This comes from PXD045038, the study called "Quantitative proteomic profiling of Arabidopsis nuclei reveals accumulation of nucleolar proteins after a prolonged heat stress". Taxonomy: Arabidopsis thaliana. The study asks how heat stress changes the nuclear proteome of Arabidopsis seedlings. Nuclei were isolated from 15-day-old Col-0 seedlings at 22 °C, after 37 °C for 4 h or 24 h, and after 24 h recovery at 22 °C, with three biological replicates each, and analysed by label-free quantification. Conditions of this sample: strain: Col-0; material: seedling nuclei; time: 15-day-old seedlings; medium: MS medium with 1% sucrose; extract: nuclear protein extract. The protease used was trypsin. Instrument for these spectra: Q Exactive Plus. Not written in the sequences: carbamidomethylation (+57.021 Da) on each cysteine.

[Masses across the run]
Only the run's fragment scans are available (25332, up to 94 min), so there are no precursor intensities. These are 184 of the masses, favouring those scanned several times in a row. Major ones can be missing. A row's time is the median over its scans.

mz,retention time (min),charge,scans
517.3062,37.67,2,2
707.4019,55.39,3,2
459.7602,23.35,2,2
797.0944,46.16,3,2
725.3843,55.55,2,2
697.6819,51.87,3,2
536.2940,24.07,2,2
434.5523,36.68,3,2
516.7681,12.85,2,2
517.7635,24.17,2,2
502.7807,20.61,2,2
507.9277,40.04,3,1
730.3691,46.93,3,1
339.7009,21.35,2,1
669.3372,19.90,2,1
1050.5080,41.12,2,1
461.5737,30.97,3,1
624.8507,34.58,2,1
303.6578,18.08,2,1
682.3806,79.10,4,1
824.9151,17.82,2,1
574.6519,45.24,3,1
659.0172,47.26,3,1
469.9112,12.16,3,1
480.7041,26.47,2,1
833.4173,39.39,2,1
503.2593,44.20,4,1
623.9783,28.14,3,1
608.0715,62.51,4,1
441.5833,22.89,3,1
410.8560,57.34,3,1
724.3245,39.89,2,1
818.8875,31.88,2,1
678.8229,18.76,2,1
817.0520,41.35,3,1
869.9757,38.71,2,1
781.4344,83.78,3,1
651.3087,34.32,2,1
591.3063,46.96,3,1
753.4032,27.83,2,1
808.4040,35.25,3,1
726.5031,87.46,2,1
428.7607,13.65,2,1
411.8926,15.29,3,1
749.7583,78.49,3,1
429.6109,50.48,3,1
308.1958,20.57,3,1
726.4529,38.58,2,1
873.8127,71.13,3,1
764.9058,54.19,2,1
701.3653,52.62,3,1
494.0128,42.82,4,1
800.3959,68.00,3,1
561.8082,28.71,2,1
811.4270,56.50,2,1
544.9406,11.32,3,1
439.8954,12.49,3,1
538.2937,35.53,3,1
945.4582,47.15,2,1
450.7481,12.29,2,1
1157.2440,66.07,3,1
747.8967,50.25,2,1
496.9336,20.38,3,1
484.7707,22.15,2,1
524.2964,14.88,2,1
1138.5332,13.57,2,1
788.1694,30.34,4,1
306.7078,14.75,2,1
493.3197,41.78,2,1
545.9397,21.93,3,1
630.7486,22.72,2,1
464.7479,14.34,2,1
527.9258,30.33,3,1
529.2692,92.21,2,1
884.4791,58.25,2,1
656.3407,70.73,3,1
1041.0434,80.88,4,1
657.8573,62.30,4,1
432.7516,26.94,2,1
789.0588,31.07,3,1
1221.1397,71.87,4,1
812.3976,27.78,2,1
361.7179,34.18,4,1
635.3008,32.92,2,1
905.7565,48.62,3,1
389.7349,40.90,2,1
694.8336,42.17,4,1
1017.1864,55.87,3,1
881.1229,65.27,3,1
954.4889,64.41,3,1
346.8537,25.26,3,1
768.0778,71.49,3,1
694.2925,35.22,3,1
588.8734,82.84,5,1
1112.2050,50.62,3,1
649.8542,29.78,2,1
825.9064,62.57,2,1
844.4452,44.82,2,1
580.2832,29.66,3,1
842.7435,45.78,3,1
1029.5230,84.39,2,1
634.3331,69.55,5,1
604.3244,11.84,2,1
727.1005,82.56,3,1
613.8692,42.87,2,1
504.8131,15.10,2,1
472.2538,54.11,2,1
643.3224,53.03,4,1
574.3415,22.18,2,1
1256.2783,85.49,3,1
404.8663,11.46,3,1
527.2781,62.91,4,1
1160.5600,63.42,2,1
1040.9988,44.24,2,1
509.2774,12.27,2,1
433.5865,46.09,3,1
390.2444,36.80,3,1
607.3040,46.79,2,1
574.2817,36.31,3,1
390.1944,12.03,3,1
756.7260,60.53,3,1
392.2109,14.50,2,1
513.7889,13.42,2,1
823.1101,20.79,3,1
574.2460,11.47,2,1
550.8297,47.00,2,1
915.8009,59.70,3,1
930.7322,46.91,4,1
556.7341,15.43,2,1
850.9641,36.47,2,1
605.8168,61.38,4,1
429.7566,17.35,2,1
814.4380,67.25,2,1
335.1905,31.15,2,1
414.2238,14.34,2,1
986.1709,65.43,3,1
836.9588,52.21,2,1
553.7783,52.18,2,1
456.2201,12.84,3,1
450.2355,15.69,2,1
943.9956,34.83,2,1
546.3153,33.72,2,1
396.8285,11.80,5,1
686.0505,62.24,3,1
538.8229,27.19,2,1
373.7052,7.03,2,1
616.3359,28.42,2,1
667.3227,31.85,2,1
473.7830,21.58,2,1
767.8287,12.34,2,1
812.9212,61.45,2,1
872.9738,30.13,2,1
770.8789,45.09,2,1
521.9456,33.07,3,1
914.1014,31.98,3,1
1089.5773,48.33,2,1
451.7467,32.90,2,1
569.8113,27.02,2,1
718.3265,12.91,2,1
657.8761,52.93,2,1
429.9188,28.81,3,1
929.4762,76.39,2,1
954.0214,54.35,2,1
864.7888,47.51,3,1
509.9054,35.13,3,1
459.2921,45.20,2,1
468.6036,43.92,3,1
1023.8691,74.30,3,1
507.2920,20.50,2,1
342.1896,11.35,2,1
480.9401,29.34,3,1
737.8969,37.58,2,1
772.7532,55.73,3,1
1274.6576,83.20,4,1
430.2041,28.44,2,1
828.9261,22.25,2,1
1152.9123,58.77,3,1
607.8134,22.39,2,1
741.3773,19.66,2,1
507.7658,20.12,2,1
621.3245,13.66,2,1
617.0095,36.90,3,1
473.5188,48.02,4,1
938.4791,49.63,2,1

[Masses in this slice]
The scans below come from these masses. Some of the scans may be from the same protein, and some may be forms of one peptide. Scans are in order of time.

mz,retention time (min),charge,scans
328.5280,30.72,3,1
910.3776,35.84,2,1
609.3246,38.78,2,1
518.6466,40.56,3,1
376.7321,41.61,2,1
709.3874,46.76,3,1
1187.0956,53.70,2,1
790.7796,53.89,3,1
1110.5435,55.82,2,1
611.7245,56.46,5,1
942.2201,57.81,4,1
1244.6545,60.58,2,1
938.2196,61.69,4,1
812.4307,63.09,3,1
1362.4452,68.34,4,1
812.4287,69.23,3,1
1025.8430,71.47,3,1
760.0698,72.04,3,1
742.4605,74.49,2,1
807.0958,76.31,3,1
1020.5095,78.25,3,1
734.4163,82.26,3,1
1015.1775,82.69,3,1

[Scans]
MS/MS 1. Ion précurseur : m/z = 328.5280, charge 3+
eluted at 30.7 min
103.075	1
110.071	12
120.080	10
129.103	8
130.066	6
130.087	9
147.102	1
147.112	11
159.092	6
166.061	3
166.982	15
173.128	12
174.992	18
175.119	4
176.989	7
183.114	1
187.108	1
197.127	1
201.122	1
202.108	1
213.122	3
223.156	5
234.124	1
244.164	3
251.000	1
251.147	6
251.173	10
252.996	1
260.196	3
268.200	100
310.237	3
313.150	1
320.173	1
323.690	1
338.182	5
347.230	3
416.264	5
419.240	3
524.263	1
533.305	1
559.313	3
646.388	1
Annotated peaks: y1+ +K at 147.112, y2+ +I at 260.196, y3+ +S at 347.230, y4+ +W at 533.305, y5+ +I at 646.388, b2+ +SI at 201.122, b3+ +H at 338.182, y1-H2O+ at 129.103, y1-NH3+ at 130.087, b2-H2O+ at 183.114, b3-H2O+ at 320.173, a2+ at 173.128, internal-HIWS at 524.263, Imm-H at 110.071, Imm-W at 159.092
Best candidate: SIHIWSIK - 99%

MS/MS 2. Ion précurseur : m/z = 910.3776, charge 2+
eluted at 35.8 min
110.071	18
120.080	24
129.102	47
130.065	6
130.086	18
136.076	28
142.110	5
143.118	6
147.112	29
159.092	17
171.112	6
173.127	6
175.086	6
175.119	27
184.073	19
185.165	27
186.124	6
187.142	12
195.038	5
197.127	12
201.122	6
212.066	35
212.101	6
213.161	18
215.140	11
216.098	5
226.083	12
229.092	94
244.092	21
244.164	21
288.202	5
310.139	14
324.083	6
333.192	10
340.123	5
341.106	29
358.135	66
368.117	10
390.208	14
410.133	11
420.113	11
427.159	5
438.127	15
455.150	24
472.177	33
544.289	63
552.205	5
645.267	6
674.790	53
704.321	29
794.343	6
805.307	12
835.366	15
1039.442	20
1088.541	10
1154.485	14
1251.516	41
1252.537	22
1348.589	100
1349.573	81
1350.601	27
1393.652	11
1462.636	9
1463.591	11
Annotated peaks: y1+ +K at 147.112, y2+ +W at 333.192, y3+ +G at 390.208, y5+ +PG at 544.289, y6+ +C at 704.321, y7+ +M at 835.366, y9+ +GF at 1039.442, y10+ +D at 1154.485, y11+ +P at 1251.516, y12+ +P at 1348.589, y12++ at 674.790, y13+ +N at 1462.636, b2+ +NN at 229.092, b3+ +E at 358.135, b4+ +N at 472.177, y1-H2O+ at 129.102, y1-NH3+ at 130.086, b2-NH3+ at 212.066, b3-H2O+ at 340.123, b3-NH3+ at 341.106, b4-NH3+ at 455.150, b5-NH3+ at 552.205, internal-NP at 212.101, internal-NE-CO at 216.098, internal-NE-H2O at 226.083, internal-NE at 244.092, internal-PPD at 310.139, internal-PPDGFM at 645.267, Imm-F at 120.080, Imm-W at 159.092
Best candidate: NNENPPDGFMCPGGWK - 99%

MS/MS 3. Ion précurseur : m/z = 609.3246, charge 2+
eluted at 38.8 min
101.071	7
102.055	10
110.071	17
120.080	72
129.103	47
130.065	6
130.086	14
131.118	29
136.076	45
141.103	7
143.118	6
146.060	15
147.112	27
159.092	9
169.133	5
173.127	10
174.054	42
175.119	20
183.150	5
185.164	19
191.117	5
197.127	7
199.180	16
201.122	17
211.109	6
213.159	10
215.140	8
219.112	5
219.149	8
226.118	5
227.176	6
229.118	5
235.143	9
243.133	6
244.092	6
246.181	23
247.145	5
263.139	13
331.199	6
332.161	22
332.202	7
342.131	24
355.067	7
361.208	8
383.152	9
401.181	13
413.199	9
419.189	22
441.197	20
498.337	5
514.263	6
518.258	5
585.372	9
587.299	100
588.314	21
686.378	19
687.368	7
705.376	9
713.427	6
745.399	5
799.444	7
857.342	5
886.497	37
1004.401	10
Annotated peaks: y1+ +K at 147.112, y2+ +V at 246.181, y3+ +D at 361.208, y5+ +PE at 587.299, y6+ +V at 686.378, y7+ +L at 799.444, y8+ +S at 886.497, b2+ +LW(diox) at 332.161, b3+ +S at 419.189, y1-H2O+ at 129.103, y1-NH3+ at 130.086, b3-H2O+ at 401.181, b4-H2O+ at 514.263, internal-PED at 342.131, internal-VPED at 441.197, internal-W(diox)SLV at 518.258, Imm-E at 102.055, Imm-W at 159.092
Best candidate: LW(diox)SLVPEDVK - 90%

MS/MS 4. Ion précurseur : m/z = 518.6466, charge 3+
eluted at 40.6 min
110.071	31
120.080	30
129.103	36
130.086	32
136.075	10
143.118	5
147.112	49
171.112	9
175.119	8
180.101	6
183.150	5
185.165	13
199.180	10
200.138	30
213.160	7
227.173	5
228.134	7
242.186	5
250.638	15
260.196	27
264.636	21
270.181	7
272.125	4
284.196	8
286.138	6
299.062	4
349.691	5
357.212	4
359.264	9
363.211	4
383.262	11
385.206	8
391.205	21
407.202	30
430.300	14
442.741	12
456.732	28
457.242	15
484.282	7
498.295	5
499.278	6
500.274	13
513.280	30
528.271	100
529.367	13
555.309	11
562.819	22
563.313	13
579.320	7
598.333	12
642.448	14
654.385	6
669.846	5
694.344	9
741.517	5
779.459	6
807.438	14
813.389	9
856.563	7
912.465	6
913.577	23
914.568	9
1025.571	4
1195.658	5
Annotated peaks: y1+ +K at 147.112, y2+ +I at 260.196, y3+ +V at 359.264, y4+ +A at 430.300, y5+ +V at 529.367, y6+ +I at 642.448, y7+ +V at 741.517, y8+ +D at 856.563, y9+ +G at 913.577, b3+ +RYA at 391.205, b4+ +H at 528.271, b4++ at 264.636, b6++ +IG at 349.691, b7+ +D at 813.389, b7++ at 407.202, b8+ +V at 912.465, b8++ at 456.732, b9+ +I at 1025.571, b9++ at 513.280, b10++ +V at 562.819, b11+ +A at 1195.658, b11++ at 598.333, y1-H2O+ at 129.103, y1-NH3+ at 130.086, y2-H2O+ at 242.186, a3+ at 363.211, a4+ at 500.274, internal-IG-CO at 143.118, internal-IG at 171.112, internal-VI-CO at 185.165, internal-VI at 213.160, internal-VAV at 270.181, internal-GDV at 272.125, internal-IVA at 284.196, internal-IGD at 286.138, internal-VIVA at 383.262, internal-IGDV at 385.206, Imm-H at 110.071, Imm-Y at 136.075
Best candidate: RYAHIGDVIVAVIK - 99%

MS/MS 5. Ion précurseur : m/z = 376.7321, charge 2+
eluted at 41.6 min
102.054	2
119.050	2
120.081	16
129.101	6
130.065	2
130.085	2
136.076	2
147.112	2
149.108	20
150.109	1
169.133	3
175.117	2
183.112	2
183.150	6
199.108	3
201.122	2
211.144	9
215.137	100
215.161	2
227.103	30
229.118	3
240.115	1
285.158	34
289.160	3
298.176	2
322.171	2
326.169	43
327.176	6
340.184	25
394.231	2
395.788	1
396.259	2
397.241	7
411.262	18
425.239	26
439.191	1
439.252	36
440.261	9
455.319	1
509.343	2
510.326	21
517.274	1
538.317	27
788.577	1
Annotated peaks: y2+ +PV at 215.137, b2+ +LP at 211.144, b3+ +E at 340.184, b4+ +V at 439.252, b5+ +V at 538.317, b3-H2O+ at 322.171, a2+ at 183.150, a5+ at 510.326, internal-EV-CO at 201.122, internal-PE at 227.103, internal-EV at 229.118, internal-PEV at 326.169, internal-PEVV at 425.239, Imm-E at 102.054
Best candidate: LPEVVPV - 95%

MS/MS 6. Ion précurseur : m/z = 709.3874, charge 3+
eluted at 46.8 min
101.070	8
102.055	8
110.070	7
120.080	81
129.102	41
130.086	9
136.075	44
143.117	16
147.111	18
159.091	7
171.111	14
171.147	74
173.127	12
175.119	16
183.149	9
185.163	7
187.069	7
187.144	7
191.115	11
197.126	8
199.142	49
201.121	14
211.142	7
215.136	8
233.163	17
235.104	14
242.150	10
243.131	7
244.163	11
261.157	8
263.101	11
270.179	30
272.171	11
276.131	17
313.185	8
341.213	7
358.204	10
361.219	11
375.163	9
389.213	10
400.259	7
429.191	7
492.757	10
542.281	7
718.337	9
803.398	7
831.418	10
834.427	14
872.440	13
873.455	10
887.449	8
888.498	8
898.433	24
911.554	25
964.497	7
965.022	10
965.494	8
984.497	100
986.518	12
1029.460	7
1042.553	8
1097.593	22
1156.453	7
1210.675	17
Annotated peaks: y1+ +K at 147.111, y2+ +P at 244.163, y3+ +R at 400.259, y8+ at 887.449, y9+ +P at 984.497, y9++ at 492.757, y10+ +L at 1097.593, y11+ +L at 1210.675, y18++ at 964.497, b2+ +VV at 199.142, b3+ +A at 270.179, b4+ +A at 341.213, b8+ at 803.398, y1-H2O+ at 129.102, y1-NH3+ at 130.086, a2+ at 171.147, internal-VA-CO at 143.117, internal-VA at 171.111, internal-LP-CO at 183.149, internal-GE at 187.069, internal-LP at 211.142, internal-EI-CO at 215.136, internal-VAA at 242.150, internal-EI at 243.131, internal-AFG at 276.131, internal-VAAF at 389.213, internal-GEEI at 429.191, Imm-E at 102.055, Imm-F at 120.080
Best candidate: VVAAFGEEILLPSGEVDRPK - 99%

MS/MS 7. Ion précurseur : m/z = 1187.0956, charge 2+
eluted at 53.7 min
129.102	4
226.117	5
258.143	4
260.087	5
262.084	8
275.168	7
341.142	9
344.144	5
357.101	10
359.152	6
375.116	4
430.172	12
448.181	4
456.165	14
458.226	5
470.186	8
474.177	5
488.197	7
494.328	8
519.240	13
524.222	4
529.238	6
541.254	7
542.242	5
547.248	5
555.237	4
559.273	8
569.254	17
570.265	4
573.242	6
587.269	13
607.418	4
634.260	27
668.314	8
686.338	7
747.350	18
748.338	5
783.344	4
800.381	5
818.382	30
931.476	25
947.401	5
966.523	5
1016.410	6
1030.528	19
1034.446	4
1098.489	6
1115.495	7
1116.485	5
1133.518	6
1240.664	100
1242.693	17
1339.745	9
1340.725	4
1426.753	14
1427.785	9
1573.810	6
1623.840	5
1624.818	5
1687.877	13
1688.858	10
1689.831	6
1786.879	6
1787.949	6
Annotated peaks: y2+ +QK at 275.168, y4+ +DE at 519.240, y5+ +D at 634.260, y6+ +I at 747.350, y7+ +A at 818.382, y8+ +L at 931.476, y9+ +V at 1030.528, y11+ +PI at 1240.664, y12+ +V at 1339.745, y13+ +S at 1426.753, y14+ +M(ox) at 1573.810, y15+ +N at 1687.877, b3+ +LDD at 344.144, b5+ +GS at 488.197, b6+ +V at 587.269, b7+ +V at 686.338, b8+ +N at 800.381, b9+ +M(ox) at 947.401, b10+ +S at 1034.446, b11+ +V at 1133.518, y1-H2O+ at 129.102, y2-NH3+ at 258.143, b5-H2O+ at 470.186, b6-H2O+ at 569.254, b7-H2O+ at 668.314, b8-NH3+ at 783.344, b11-H2O+ at 1115.495, b11-NH3+ at 1116.485, a6+ at 559.273, internal-DGS at 260.087, internal-NM(ox) at 262.084, internal-DGSV at 359.152, internal-DDGS at 375.116, internal-PIVLAI at 607.418
Best candidate: LDDGSVVNM(ox)SVPIVLAIDDEQK - 99%

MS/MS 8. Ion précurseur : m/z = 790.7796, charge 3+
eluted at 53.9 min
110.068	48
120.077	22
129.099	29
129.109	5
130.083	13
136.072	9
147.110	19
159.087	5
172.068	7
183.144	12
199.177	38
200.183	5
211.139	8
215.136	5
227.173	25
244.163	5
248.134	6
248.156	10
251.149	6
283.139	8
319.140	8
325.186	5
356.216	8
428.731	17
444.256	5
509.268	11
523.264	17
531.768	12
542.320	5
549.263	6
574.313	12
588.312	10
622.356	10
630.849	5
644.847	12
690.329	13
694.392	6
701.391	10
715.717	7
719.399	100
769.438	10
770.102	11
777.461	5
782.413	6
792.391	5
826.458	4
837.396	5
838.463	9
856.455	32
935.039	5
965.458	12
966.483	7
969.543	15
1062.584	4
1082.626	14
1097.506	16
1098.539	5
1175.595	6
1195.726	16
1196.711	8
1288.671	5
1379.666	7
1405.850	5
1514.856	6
Annotated peaks: y1+ +K at 147.110, y2+ +T at 248.156, y5+ +GGF at 509.268, y6+ +L at 622.356, y7+ +P at 719.399, y8+ +H at 856.455, y8++ at 428.731, y9+ +L at 969.543, y10+ +L at 1082.626, y11+ +L at 1195.726, y13+ +PI at 1405.850, b2+ +LL at 227.173, b3+ +E at 356.216, b8+ at 965.458, b9++ +P at 531.768, b10+ +I at 1175.595, b10++ at 588.312, b11+ +L at 1288.671, b11++ at 644.847, b12++ +L at 701.391, b13+ +L at 1514.856, b14++ +H at 826.458, y1-NH3+ at 130.083, y8-H2O+ at 838.463, b9-NH3++ at 523.264, a2+ at 199.177, precursor-CH4SO+++ at 769.438, internal-LH at 251.149, internal-NPI at 325.186, Imm-H at 110.068, Imm-F at 120.077, Imm-Y at 136.072
Best candidate: LLEM(ox)GYKNPILLLHPLGGFTK - 99%

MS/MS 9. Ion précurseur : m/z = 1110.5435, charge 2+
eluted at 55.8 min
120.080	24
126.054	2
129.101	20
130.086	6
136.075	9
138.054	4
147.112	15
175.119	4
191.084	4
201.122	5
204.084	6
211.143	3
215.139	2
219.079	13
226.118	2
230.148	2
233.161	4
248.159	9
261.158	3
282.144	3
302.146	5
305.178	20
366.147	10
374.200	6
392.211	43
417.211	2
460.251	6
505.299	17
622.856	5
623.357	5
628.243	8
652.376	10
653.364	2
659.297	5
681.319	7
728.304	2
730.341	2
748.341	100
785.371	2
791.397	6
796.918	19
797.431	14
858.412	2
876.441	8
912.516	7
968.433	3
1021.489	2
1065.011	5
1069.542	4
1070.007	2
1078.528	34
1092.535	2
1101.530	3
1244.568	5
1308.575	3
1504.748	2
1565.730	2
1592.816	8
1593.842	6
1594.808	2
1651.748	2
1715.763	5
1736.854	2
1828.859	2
Annotated peaks: y1+ +K at 147.112, y2+ +T at 248.159, y3+ +G at 305.178, y4+ +S at 392.211, y5+ +I at 505.299, y6+ +F at 652.376, y8+ +FL at 912.516, y14+ at 1592.816, y14++ at 796.918, b2+ +M(ox)A at 219.079, b3+ +F at 366.147, b5+ +FD at 628.243, b8+ +PSR at 968.433, b11+ +PQD at 1308.575, b14+ +FLF at 1715.763, b14++ at 858.412, b15+ +I at 1828.859, y1-H2O+ at 129.101, y1-NH3+ at 130.086, y2-H2O+ at 230.148, y4-H2O+ at 374.200, b3-CH4SO+ at 302.146, b11-CH4SO+ at 1244.568, a2+ at 191.084, precursor-H2O++ at 1101.530, internal-IS at 201.122, internal-PQ at 226.118, internal-FL at 261.158, Imm-F at 120.080
Best candidate: M(ox)AFFDPSRPQDFLFISGTK - 99%

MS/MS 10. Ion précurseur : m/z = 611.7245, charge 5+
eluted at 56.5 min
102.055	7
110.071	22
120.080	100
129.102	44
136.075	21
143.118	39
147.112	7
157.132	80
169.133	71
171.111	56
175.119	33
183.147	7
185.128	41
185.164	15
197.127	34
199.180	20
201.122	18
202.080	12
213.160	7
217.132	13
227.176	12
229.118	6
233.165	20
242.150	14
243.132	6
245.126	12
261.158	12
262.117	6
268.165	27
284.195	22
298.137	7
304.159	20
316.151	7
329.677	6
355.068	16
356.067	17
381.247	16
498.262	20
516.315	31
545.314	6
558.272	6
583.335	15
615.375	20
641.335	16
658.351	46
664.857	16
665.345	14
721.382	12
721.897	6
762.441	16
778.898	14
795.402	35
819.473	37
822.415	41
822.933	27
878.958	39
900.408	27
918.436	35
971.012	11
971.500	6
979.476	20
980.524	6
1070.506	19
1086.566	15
Annotated peaks: y1+ +R at 175.119, y2+ +E at 304.159, y5+ +PKE at 658.351, y5++ at 329.677, y6+ +H at 795.402, y8+ +YK at 1086.566, y10++ +EI at 664.857, y11++ +I at 721.382, y12++ +D at 778.898, y13++ +S at 822.415, y14++ +L at 878.958, y16++ +AI at 971.012, b2+ +VA at 171.111, b3+ +L at 284.195, b5+ +FN at 545.314, b9+ at 918.436, y5-NH3+ at 641.335, b9-H2O+ at 900.408, a2+ at 143.118, internal-AL-CO at 157.132, internal-PV-CO at 169.133, internal-AL at 185.128, internal-PV at 197.127, internal-LS at 201.122, internal-NS at 202.080, internal-DI at 229.118, internal-LF-CO at 233.165, internal-IE at 243.132, internal-LF at 261.158, internal-FN at 262.117, internal-PVA at 268.165, internal-PVAI at 381.247, Imm-E at 102.055, Imm-H at 110.071, Imm-F at 120.080, Imm-Y at 136.075
Best candidate: VALFNSDGNPVAILSDIEIYKHPKEER - 99%

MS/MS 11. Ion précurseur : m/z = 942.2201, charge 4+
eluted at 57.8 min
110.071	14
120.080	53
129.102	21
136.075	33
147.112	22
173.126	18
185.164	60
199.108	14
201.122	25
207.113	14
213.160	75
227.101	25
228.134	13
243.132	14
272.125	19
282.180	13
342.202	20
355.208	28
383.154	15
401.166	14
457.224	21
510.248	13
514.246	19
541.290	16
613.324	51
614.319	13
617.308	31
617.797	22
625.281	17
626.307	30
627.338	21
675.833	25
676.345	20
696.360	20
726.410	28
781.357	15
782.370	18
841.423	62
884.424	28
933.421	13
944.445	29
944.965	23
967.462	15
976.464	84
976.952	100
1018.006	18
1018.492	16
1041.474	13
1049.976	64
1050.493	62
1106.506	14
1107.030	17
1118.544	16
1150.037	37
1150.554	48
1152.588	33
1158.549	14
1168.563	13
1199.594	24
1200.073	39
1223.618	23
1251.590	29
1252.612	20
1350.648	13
Annotated peaks: y1+ +K at 147.112, y3+ +HA at 355.208, y4+ +W at 541.290, y10+ at 1152.588, y11+ +A at 1223.618, y15++ at 884.424, y17++ +PS at 976.464, y18++ +F at 1049.976, y20++ +SI at 1150.037, y21++ +V at 1199.594, b2+ +VL at 213.160, b3+ +E at 342.202, b4+ +D at 457.224, b5+ +G at 514.246, b6+ +V at 613.324, b7+ +L at 726.410, b8+ +D at 841.423, b11+ +PET at 1168.563, y1-H2O+ at 129.102, y2-NH3+ at 201.122, y17-H2O++ at 967.462, y18-NH3++ at 1041.474, b11-H2O+ at 1150.554, b12-H2O+ at 1251.590, a2+ at 185.164, internal-PT at 199.108, internal-PE at 227.101, internal-VQ at 228.134, internal-LE at 243.132, internal-DGV at 272.125, internal-EDGV at 401.166, internal-PETTVV at 627.338, Imm-H at 110.071, Imm-F at 120.080, Imm-Y at 136.075
Best candidate: VLEDGVLDPETTVVSIFPSPM(ox)HYAGPTEVQWHAK - 99%

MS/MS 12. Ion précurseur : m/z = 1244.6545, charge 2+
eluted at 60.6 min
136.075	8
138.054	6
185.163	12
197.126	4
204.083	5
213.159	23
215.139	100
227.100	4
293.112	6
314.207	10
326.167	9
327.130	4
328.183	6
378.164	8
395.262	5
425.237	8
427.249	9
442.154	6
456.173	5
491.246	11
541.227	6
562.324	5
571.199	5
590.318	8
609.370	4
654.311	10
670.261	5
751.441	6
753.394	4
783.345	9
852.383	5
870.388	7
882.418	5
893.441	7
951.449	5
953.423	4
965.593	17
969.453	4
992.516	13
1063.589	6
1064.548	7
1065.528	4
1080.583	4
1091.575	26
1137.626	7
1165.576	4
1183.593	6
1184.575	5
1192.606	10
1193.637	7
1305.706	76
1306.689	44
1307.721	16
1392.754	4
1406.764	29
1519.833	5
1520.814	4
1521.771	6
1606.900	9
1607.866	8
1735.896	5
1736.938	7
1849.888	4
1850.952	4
Annotated peaks: y2+ +PV at 215.139, y3+ +V at 314.207, y9+ at 965.593, y10+ +N(deam) at 1080.583, y11+ +G at 1137.626, y13+ +PA at 1305.706, y14+ +T at 1406.764, y15+ +L at 1519.833, y16+ +S at 1606.900, y17+ +E at 1735.896, b2+ +VL at 213.159, b4+ +VD at 427.249, b5+ +Y at 590.318, b6+ +Y at 753.394, b7+ +E at 882.418, b8+ +S at 969.453, b10+ +LT at 1183.593, y2-H2O+ at 197.126, y10-NH3+ at 1063.589, b8-H2O+ at 951.449, b9-H2O+ at 1064.548, b10-H2O+ at 1165.576, a2+ at 185.163, a5+ at 562.324, internal-PE at 227.100, internal-YE at 293.112, internal-VDY at 378.164, internal-PEVV at 425.237, internal-YYE at 456.173, internal-LVDY at 491.246, internal-VDYY at 541.227, internal-DYYE at 571.199, Imm-Y at 136.075
Best candidate: VLVDYYESLTPAGN(deam)GRLPEVVPV - 95%

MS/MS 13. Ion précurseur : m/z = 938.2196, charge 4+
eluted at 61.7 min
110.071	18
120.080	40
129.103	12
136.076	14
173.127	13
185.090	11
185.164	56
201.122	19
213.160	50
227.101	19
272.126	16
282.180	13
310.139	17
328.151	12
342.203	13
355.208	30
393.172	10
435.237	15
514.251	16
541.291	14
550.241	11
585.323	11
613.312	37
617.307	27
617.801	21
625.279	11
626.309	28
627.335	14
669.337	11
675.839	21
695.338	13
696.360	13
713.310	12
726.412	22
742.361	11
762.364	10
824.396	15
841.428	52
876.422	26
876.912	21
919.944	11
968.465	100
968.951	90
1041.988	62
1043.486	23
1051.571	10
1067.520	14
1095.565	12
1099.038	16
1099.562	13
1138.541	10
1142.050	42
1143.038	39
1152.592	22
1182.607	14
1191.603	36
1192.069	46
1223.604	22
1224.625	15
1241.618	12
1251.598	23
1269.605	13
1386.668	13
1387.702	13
Compared with scan 11, this peptide measures about 16.00 Da lighter. Recurring here: scan 11's b5+, b6+, b7+, b8+, y3+, y4+, y10+ and y11+. Shifted by that mass, divided by the ion's charge: scan 11's y15++ to 876.422, y17++ to 968.465, y18++ to 1041.988, y20++ to 1142.050, y21++ to 1191.603.
Annotated peaks: y3+ +HAK at 355.208, y4+ +W at 541.291, y5+ +Q at 669.337, y9+ at 1095.565, y10+ +G at 1152.592, y11+ +A at 1223.604, y12+ +Y at 1386.668, y13++ +H at 762.364, y15++ +PM at 876.422, y16++ +S at 919.944, y17++ +P at 968.465, y18++ +F at 1041.988, y20++ +SI at 1142.050, y21++ +V at 1191.603, b2+ +VL at 213.160, b3+ +E at 342.203, b5+ +DG at 514.251, b6+ +V at 613.312, b7+ +L at 726.412, b8+ +D at 841.428, b10+ +PE at 1067.520, b12+ +TT at 1269.605, b22++ at 1182.607, y1-H2O+ at 129.103, y2-NH3+ at 201.122, b12-H2O+ at 1251.598, a2+ at 185.164, a6+ at 585.323, a12+ at 1241.618, internal-PS at 185.090, internal-PE at 227.101, internal-DGV at 272.126, internal-PET-H2O at 310.139, internal-PET at 328.151, internal-PSPMH at 550.241, internal-PETTVV at 627.335, internal-PSPMHY at 713.310, Imm-H at 110.071, Imm-F at 120.080, Imm-Y at 136.076
Best candidate: VLEDGVLDPETTVVSIFPSPMHYAGPTEVQWHAK - 99%

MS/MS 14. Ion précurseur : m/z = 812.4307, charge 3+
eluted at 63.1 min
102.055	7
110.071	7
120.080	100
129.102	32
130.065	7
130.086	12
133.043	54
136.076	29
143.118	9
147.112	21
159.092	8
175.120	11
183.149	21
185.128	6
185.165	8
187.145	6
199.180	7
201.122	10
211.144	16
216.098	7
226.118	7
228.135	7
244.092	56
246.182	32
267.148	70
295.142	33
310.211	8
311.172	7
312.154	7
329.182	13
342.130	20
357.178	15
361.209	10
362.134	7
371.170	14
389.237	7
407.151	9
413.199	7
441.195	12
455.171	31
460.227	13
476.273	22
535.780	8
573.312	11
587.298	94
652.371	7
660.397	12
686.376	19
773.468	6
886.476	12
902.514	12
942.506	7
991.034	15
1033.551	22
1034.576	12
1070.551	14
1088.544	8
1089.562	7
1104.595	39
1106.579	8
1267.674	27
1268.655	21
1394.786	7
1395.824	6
Annotated peaks: y1+ +K at 147.112, y2+ +V at 246.182, y3+ +D at 361.209, y5+ +PE at 587.298, y6+ +V at 686.376, y8+ +SL at 886.476, y9+ +W(ox) at 1088.544, y16++ at 942.506, y17++ +P at 991.034, b2+ +FF at 295.142, b3+ +C at 455.171, y1-H2O+ at 129.102, y1-NH3+ at 130.086, y9-H2O+ at 1070.551, y9-H2O++ at 535.780, a2+ at 267.148, internal-PI-CO at 183.149, internal-SL at 201.122, internal-PI at 211.144, internal-PIV at 310.211, internal-PED at 342.130, internal-CPI at 371.170, internal-VPED at 441.195, Imm-E at 102.055, Imm-F at 120.080, Imm-C(cam) at 133.043, Imm-W at 159.092
Best candidate: FFCPIVNLDKLW(ox)SLVPEDVK - 40%

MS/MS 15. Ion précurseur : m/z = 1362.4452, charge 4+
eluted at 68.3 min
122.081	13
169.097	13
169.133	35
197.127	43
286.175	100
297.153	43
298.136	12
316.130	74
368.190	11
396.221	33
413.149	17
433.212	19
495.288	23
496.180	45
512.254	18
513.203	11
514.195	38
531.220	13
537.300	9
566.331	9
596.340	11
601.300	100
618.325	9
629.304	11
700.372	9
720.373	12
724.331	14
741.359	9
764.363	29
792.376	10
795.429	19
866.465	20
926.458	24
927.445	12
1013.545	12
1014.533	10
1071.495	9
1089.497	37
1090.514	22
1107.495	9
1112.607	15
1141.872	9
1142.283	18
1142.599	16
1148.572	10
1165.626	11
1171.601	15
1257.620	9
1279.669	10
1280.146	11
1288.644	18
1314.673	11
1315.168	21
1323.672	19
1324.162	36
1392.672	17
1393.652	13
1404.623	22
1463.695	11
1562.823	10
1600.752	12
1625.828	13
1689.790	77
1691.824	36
Annotated peaks: none
Best candidate: no confident match

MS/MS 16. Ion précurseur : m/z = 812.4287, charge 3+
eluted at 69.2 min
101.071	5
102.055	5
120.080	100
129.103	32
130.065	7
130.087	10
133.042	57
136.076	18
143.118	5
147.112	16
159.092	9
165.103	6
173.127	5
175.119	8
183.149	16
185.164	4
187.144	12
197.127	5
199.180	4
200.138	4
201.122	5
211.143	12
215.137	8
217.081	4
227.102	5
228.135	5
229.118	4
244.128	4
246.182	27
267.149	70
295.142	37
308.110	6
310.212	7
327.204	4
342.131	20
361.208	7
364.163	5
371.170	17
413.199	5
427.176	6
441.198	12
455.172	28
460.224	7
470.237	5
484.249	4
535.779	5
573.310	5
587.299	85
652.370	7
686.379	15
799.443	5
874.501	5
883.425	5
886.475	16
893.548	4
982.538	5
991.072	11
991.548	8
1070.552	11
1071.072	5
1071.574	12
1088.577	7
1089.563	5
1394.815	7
Against scan 3, this peptide measures about 1217.63 Da heavier. Shared peaks include that scan's y1+, y2+, y3+, y5+, y6+ and y7+.
Annotated peaks: y1+ +K at 147.112, y2+ +V at 246.182, y3+ +D at 361.208, y5+ +PE at 587.299, y6+ +V at 686.379, y7+ +L at 799.443, y8+ +S at 886.475, y9+ +W(ox) at 1088.577, y17++ at 991.072, y18++ +C at 1071.072, b2+ +FF at 295.142, b3+ +C at 455.172, y1-H2O+ at 129.103, y1-NH3+ at 130.087, y9-H2O+ at 1070.552, y9-H2O++ at 535.779, y17-NH3++ at 982.538, a2+ at 267.149, a3+ at 427.176, internal-SL-CO at 173.127, internal-PI-CO at 183.149, internal-VP at 197.127, internal-NL-CO at 200.138, internal-SL at 201.122, internal-PI at 211.143, internal-PE at 227.102, internal-NL at 228.135, internal-LD at 229.118, internal-DK at 244.128, internal-PIV at 310.212, internal-IVN at 327.204, internal-PED at 342.131, internal-VPED at 441.198, Imm-E at 102.055, Imm-F at 120.080, Imm-C(cam) at 133.042, Imm-W at 159.092, y18++ 13C at 1071.574
Best candidate: FFCPIVNLDKLW(ox)SLVPEDVK - 90%

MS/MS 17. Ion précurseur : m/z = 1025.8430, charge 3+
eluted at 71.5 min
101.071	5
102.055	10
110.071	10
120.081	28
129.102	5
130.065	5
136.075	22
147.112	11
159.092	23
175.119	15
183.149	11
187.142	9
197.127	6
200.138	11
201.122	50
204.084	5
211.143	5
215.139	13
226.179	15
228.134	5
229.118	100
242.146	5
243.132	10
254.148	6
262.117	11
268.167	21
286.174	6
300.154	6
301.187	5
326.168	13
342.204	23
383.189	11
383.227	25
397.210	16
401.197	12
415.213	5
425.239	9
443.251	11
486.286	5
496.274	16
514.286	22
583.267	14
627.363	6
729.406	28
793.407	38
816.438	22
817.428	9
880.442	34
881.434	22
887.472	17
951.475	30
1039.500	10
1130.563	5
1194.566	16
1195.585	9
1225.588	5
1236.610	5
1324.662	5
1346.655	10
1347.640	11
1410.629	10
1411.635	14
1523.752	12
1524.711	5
Annotated peaks: y1+ +R at 175.119, y5+ at 583.267, y7+ +PL at 793.407, y7++ at 397.210, y8+ +S at 880.442, y9+ +A at 951.475, y11+ +GW at 1194.566, y13+ +SE at 1410.629, y14+ +L at 1523.752, b2+ +VE at 229.118, b3+ +L at 342.204, b4+ +T at 443.251, b5+ +A at 514.286, b6+ +I at 627.363, y7-CH4SO+ at 729.406, y8-CH4SO+ at 816.438, y9-CH4SO+ at 887.472, y13-CH4SO+ at 1346.655, b4-H2O+ at 425.239, b5-H2O+ at 496.274, a2+ at 201.122, internal-PL-CO at 183.149, internal-PL at 211.143, internal-LT at 215.139, internal-LGG at 228.134, internal-GGF at 262.117, internal-PLG at 268.167, internal-LTA at 286.174, internal-AID at 300.154, Imm-Q at 101.071, Imm-E at 102.055, Imm-H at 110.071, Imm-F at 120.081, Imm-W at 159.092, y13+ 13C at 1411.635
Best candidate: VELTAIDLQWM(ox)HVLSEGWASPLGGFM(ox)R - 99%

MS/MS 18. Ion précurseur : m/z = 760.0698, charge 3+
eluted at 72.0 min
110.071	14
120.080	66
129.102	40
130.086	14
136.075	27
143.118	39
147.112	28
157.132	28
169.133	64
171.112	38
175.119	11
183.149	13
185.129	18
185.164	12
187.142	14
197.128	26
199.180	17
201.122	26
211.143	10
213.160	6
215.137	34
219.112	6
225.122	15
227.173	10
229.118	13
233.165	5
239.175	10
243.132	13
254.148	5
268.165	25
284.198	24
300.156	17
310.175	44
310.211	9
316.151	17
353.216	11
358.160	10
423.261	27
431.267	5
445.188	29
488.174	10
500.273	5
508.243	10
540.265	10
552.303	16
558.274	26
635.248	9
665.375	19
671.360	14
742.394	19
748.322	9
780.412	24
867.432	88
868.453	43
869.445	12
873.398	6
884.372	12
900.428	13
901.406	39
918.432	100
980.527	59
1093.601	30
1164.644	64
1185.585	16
Relative to scan 10, the neutral mass is about 776.40 Da lighter. Recurring here: that scan's b2+, b3+ and b9+. Shifted by that mass: that scan's y8+ to 310.175 (y2+ here).
Annotated peaks: y1+ +K at 147.112, y2+ +Y at 310.175, y3+ +I at 423.261, y4+ +E at 552.303, y5+ +I at 665.375, y6+ +D at 780.412, y7+ +S at 867.432, y8+ +L at 980.527, y9+ +I at 1093.601, y10+ +A at 1164.644, b2+ +VA at 171.112, b3+ +L at 284.198, b4+ +F at 431.267, b9+ at 918.432, b12+ +PVA at 1185.585, y1-H2O+ at 129.102, y1-NH3+ at 130.086, b9-H2O+ at 900.428, b9-NH3+ at 901.406, a2+ at 143.118, internal-AL-CO at 157.132, internal-PV-CO at 169.133, internal-AL at 185.129, internal-PV at 197.128, internal-IL-CO at 199.180, internal-LS at 201.122, internal-IE-CO at 215.137, internal-IE-H2O at 225.122, internal-IL at 227.173, internal-DI at 229.118, internal-IE at 243.132, internal-PVA at 268.165, internal-LSD at 316.151, internal-DIE at 358.160, internal-SDIE at 445.188, Imm-F at 120.080, Imm-Y at 136.075
Best candidate: VALFNSDGNPVAILSDIEIYK - 99%

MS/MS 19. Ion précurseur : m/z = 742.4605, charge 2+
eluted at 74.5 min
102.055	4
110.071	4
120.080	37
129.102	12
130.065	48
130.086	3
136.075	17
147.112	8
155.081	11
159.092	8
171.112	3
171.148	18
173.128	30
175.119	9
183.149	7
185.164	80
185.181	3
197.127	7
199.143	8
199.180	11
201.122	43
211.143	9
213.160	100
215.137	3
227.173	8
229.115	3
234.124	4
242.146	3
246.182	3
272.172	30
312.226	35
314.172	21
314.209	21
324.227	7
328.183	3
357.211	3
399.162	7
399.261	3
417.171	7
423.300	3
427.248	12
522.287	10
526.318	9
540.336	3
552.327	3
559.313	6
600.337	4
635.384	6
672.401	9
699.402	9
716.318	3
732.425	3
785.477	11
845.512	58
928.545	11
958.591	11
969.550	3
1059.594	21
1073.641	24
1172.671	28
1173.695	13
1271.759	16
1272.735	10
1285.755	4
Annotated peaks: y1+ +K at 147.112, y2+ +V at 246.182, y4+ +FE at 522.287, y5+ +L at 635.384, y7+ +PL at 845.512, y8+ +I at 958.591, y9+ +D at 1073.641, y10+ +V at 1172.671, y11+ +V at 1271.759, b2+ +VI at 213.160, b3+ +V at 312.226, b5+ +VD at 526.318, y1-H2O+ at 129.102, y1-NH3+ at 130.086, y3-H2O+ at 357.211, a2+ at 185.164, internal-VV-CO at 171.148, internal-IP-CO at 183.149, internal-VV at 199.143, internal-LL-CO at 199.180, internal-IP at 211.143, internal-LL at 227.173, internal-VVD at 314.172, internal-IPL at 324.227, internal-VDI at 328.183, internal-PLLFE at 600.337, internal-PLLFEV at 699.402, Imm-E at 102.055, Imm-F at 120.080
Best candidate: VIVVDIPLLFEVK - 99%

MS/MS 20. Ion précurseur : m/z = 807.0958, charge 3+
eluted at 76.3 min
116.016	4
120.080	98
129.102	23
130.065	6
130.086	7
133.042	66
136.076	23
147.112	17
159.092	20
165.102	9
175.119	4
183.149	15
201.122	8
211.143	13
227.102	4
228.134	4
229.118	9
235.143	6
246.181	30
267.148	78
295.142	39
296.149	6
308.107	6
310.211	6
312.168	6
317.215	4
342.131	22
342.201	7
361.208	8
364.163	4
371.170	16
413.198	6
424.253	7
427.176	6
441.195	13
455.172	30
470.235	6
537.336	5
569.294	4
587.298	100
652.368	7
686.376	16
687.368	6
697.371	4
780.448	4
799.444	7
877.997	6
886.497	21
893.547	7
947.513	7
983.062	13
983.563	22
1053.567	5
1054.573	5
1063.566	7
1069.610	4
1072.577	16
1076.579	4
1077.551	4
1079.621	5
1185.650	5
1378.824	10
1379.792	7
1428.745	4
Relative to scan 16, this peptide measures about 16.00 Da lighter. Shared peaks include that scan's b2+, b3+, y1+, y2+, y3+, y5+, y6+ and y7+. Shifted by that mass, divided by the ion's charge: that scan's y9+ to 1072.577, y17++ to 983.062.
Annotated peaks: y1+ +K at 147.112, y2+ +V at 246.181, y3+ +D at 361.208, y5+ +PE at 587.298, y6+ +V at 686.376, y7+ +L at 799.444, y8+ +S at 886.497, y9+ +W at 1072.577, y10+ +L at 1185.650, y12+ +DK at 1428.745, y15++ +VNL at 877.997, y17++ +PI at 983.062, b2+ +FF at 295.142, b3+ +C at 455.172, y1-H2O+ at 129.102, y1-NH3+ at 130.086, y5-H2O+ at 569.294, y9-H2O+ at 1054.573, a2+ at 267.148, a3+ at 427.176, internal-PI-CO at 183.149, internal-SL at 201.122, internal-PI at 211.143, internal-PE at 227.102, internal-NL at 228.134, internal-LD at 229.118, internal-FC at 308.107, internal-PIV at 310.211, internal-PED at 342.131, internal-PIVN at 424.253, internal-VPED at 441.195, internal-PIVNL at 537.336, internal-PIVNLD at 652.368, Imm-F at 120.080, Imm-C(cam) at 133.042, Imm-W at 159.092, y17++ 13C at 983.563
Best candidate: FFCPIVNLDKLWSLVPEDVK - 99%

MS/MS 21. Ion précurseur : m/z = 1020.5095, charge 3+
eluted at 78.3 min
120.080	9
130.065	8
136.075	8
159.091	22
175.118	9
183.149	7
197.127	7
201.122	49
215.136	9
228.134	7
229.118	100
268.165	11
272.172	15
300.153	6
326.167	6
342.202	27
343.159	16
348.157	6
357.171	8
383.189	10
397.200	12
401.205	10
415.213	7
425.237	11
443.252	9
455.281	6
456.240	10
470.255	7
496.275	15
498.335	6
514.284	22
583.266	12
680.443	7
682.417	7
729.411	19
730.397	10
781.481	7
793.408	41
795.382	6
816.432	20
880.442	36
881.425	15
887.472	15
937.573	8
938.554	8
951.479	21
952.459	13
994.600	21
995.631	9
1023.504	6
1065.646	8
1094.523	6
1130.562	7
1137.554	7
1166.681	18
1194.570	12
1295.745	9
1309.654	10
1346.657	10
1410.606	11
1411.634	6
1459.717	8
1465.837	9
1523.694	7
Relative to scan 17, the neutral mass is about 16.00 Da lighter. The peaks in common include that scan's b5+, y1+, y5+, y7+, y7++, y8+, y9+ and y11+.
Annotated peaks: y1+ +R at 175.118, y5+ at 583.266, y7+ +PL at 793.408, y7++ at 397.200, y8+ +S at 880.442, y9+ +A at 951.479, y10+ +W at 1137.554, y11+ +G at 1194.570, b2+ +VE at 229.118, b3+ +L at 342.202, b4+ +T at 443.252, b5+ +A at 514.284, y9-CH4SO+ at 887.472, y19-NH3++ at 1094.523, b4-H2O+ at 425.237, b5-H2O+ at 496.275, b14-H2O++ at 816.432, a2+ at 201.122, internal-LGG at 228.134, internal-PLG at 268.165, internal-AID at 300.153, internal-TAID at 401.205, Imm-F at 120.080, Imm-W at 159.091
Best candidate: VELTAIDLQWMHVLSEGWASPLGGFM(ox)R - 90%

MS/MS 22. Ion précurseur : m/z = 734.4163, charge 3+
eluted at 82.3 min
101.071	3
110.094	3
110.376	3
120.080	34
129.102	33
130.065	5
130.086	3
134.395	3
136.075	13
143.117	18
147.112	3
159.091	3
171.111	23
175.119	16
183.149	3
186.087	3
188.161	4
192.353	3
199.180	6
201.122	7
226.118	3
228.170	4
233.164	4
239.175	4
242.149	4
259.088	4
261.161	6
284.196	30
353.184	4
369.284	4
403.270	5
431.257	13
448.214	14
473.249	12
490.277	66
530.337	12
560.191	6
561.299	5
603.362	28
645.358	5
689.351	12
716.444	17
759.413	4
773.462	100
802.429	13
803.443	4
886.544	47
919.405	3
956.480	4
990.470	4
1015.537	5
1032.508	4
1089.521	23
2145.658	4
Annotated peaks: y1+ +R at 175.119, y4+ +PFA at 490.277, y5+ +L at 603.362, y6+ +I at 716.444, y7+ +G at 773.462, y8+ +L at 886.544, b2+ +AV at 171.111, b3+ +I at 284.196, b4+ +F at 431.257, b5+ +V at 530.337, b6+ +D at 645.358, b7+ +N at 759.413, b11+ at 1089.521, y4-NH3+ at 473.249, b10-H2O+ at 956.480, a2+ at 143.117, a4+ at 403.270, internal-IF-CO at 233.164, internal-IF at 261.161, Imm-F at 120.080
Best candidate: AVIFVDNSGADIILGILPFAR - 99%

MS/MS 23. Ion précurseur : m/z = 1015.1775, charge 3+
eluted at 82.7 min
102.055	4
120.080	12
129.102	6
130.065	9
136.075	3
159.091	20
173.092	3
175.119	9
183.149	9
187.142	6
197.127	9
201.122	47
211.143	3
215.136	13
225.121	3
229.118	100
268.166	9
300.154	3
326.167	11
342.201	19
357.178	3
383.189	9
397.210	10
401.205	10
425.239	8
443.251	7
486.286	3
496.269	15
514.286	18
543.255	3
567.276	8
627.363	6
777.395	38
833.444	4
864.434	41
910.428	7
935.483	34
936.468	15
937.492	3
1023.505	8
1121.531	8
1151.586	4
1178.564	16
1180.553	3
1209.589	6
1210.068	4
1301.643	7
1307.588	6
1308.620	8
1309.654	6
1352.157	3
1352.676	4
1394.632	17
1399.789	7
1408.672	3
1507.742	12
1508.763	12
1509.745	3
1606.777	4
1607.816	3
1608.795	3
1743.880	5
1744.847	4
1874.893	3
Against scan 21, this peptide measures about 16.00 Da lighter. The peaks in common include scan 21's b2+, b3+, b4+, b5+ and y1+. Moved by the same mass: that scan's y5+ to 567.276, y7+ to 777.395, y8+ to 864.434, y9+ to 935.483, y11+ to 1178.564.
Annotated peaks: y1+ +R at 175.119, y5+ at 567.276, y7+ +PL at 777.395, y8+ +S at 864.434, y9+ +A at 935.483, y11+ +GW at 1178.564, y13+ +SE at 1394.632, y14+ +L at 1507.742, y15+ +V at 1606.777, y16+ +H at 1743.880, y17+ +M at 1874.893, y20++ +LQW at 1151.586, b2+ +VE at 229.118, b3+ +L at 342.201, b4+ +T at 443.251, b5+ +A at 514.286, b6+ +I at 627.363, b4-H2O+ at 425.239, b5-H2O+ at 496.269, a2+ at 201.122, internal-TA at 173.092, internal-PL-CO at 183.149, internal-LT-CO at 187.142, internal-LT-H2O at 197.127, internal-PL at 211.143, internal-LT at 215.136, internal-PLG at 268.166, internal-AID at 300.154, internal-DLQ at 357.178, internal-TAID at 401.205, internal-DLQW at 543.255, Imm-E at 102.055, Imm-F at 120.080, Imm-W at 159.091
Best candidate: VELTAIDLQWMHVLSEGWASPLGGFMR - 99%

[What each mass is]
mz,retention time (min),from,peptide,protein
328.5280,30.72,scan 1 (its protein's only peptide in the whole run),SIHIWSIK,HOS15 (rests on one peptide)
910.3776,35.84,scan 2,NNENPPDGFMCPGGWK,APS1
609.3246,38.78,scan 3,LW(diox)SLVPEDVK,RPL27AB (or a close relative)
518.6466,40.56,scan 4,RYAHIGDVIVAVIK,rpl14
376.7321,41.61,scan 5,LPEVVPV,APS1
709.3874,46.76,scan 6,VVAAFGEEILLPSGEVDRPK,COAE
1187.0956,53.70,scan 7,LDDGSVVNM(ox)SVPIVLAIDDEQK,APS1
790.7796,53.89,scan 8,LLEM(ox)GYKNPILLLHPLGGFTK,APS1 (or a close relative)
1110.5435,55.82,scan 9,M(ox)AFFDPSRPQDFLFISGTK,APS1
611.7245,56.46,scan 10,VALFNSDGNPVAILSDIEIYKHPKEER,APS1
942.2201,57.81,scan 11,VLEDGVLDPETTVVSIFPSPM(ox)HYAGPTEVQWHAK,APS1
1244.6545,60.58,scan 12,VLVDYYESLTPAGN(deam)GRLPEVVPV,APS1
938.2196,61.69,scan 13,VLEDGVLDPETTVVSIFPSPMHYAGPTEVQWHAK,APS1
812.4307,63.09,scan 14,FFCPIVNLDKLW(ox)SLVPEDVK (only a guess),"RPL27AB (or a close relative), if the peptide is right"
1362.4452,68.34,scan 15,no label,-
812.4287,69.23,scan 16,FFCPIVNLDKLW(ox)SLVPEDVK,RPL27AB (or a close relative)
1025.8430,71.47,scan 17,VELTAIDLQWM(ox)HVLSEGWASPLGGFM(ox)R,APS1
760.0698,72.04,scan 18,VALFNSDGNPVAILSDIEIYK,APS1
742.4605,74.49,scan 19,VIVVDIPLLFEVK,COAE
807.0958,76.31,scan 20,FFCPIVNLDKLWSLVPEDVK,RPL27AB (or a close relative)
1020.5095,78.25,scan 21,VELTAIDLQWMHVLSEGWASPLGGFM(ox)R,APS1
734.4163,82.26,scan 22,AVIFVDNSGADIILGILPFAR,At2g17340
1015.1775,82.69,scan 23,VELTAIDLQWMHVLSEGWASPLGGFMR,APS1

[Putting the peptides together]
- Scans 2, 5, 7, 8, 9, 10, 11, 12, 13, 17, 18, 21 and 23: 10 peptides of ATP sulfurylase 1, chloroplastic (APS1, Q9LIK9). These scans cover residues 81-107, 122-143, 152-178, 267-287, 303-336, 400-418 and 425-463 of its 463 residues. 1 of the peptides could also come from a close relative.
- Scans 3, 16 and 20: 2 peptides of Large ribosomal subunit protein uL15y (RPL27AB, Q9LR33). These scans cover residues 68-87 of its 146 residues. Each could also come from a close relative. Scan 14 may belong here too.
- Scans 6 and 19: 2 peptides of Dephospho-CoA kinase (COAE, Q9ZQH0). These scans cover residues 49-68 and 109-121 of its 232 residues.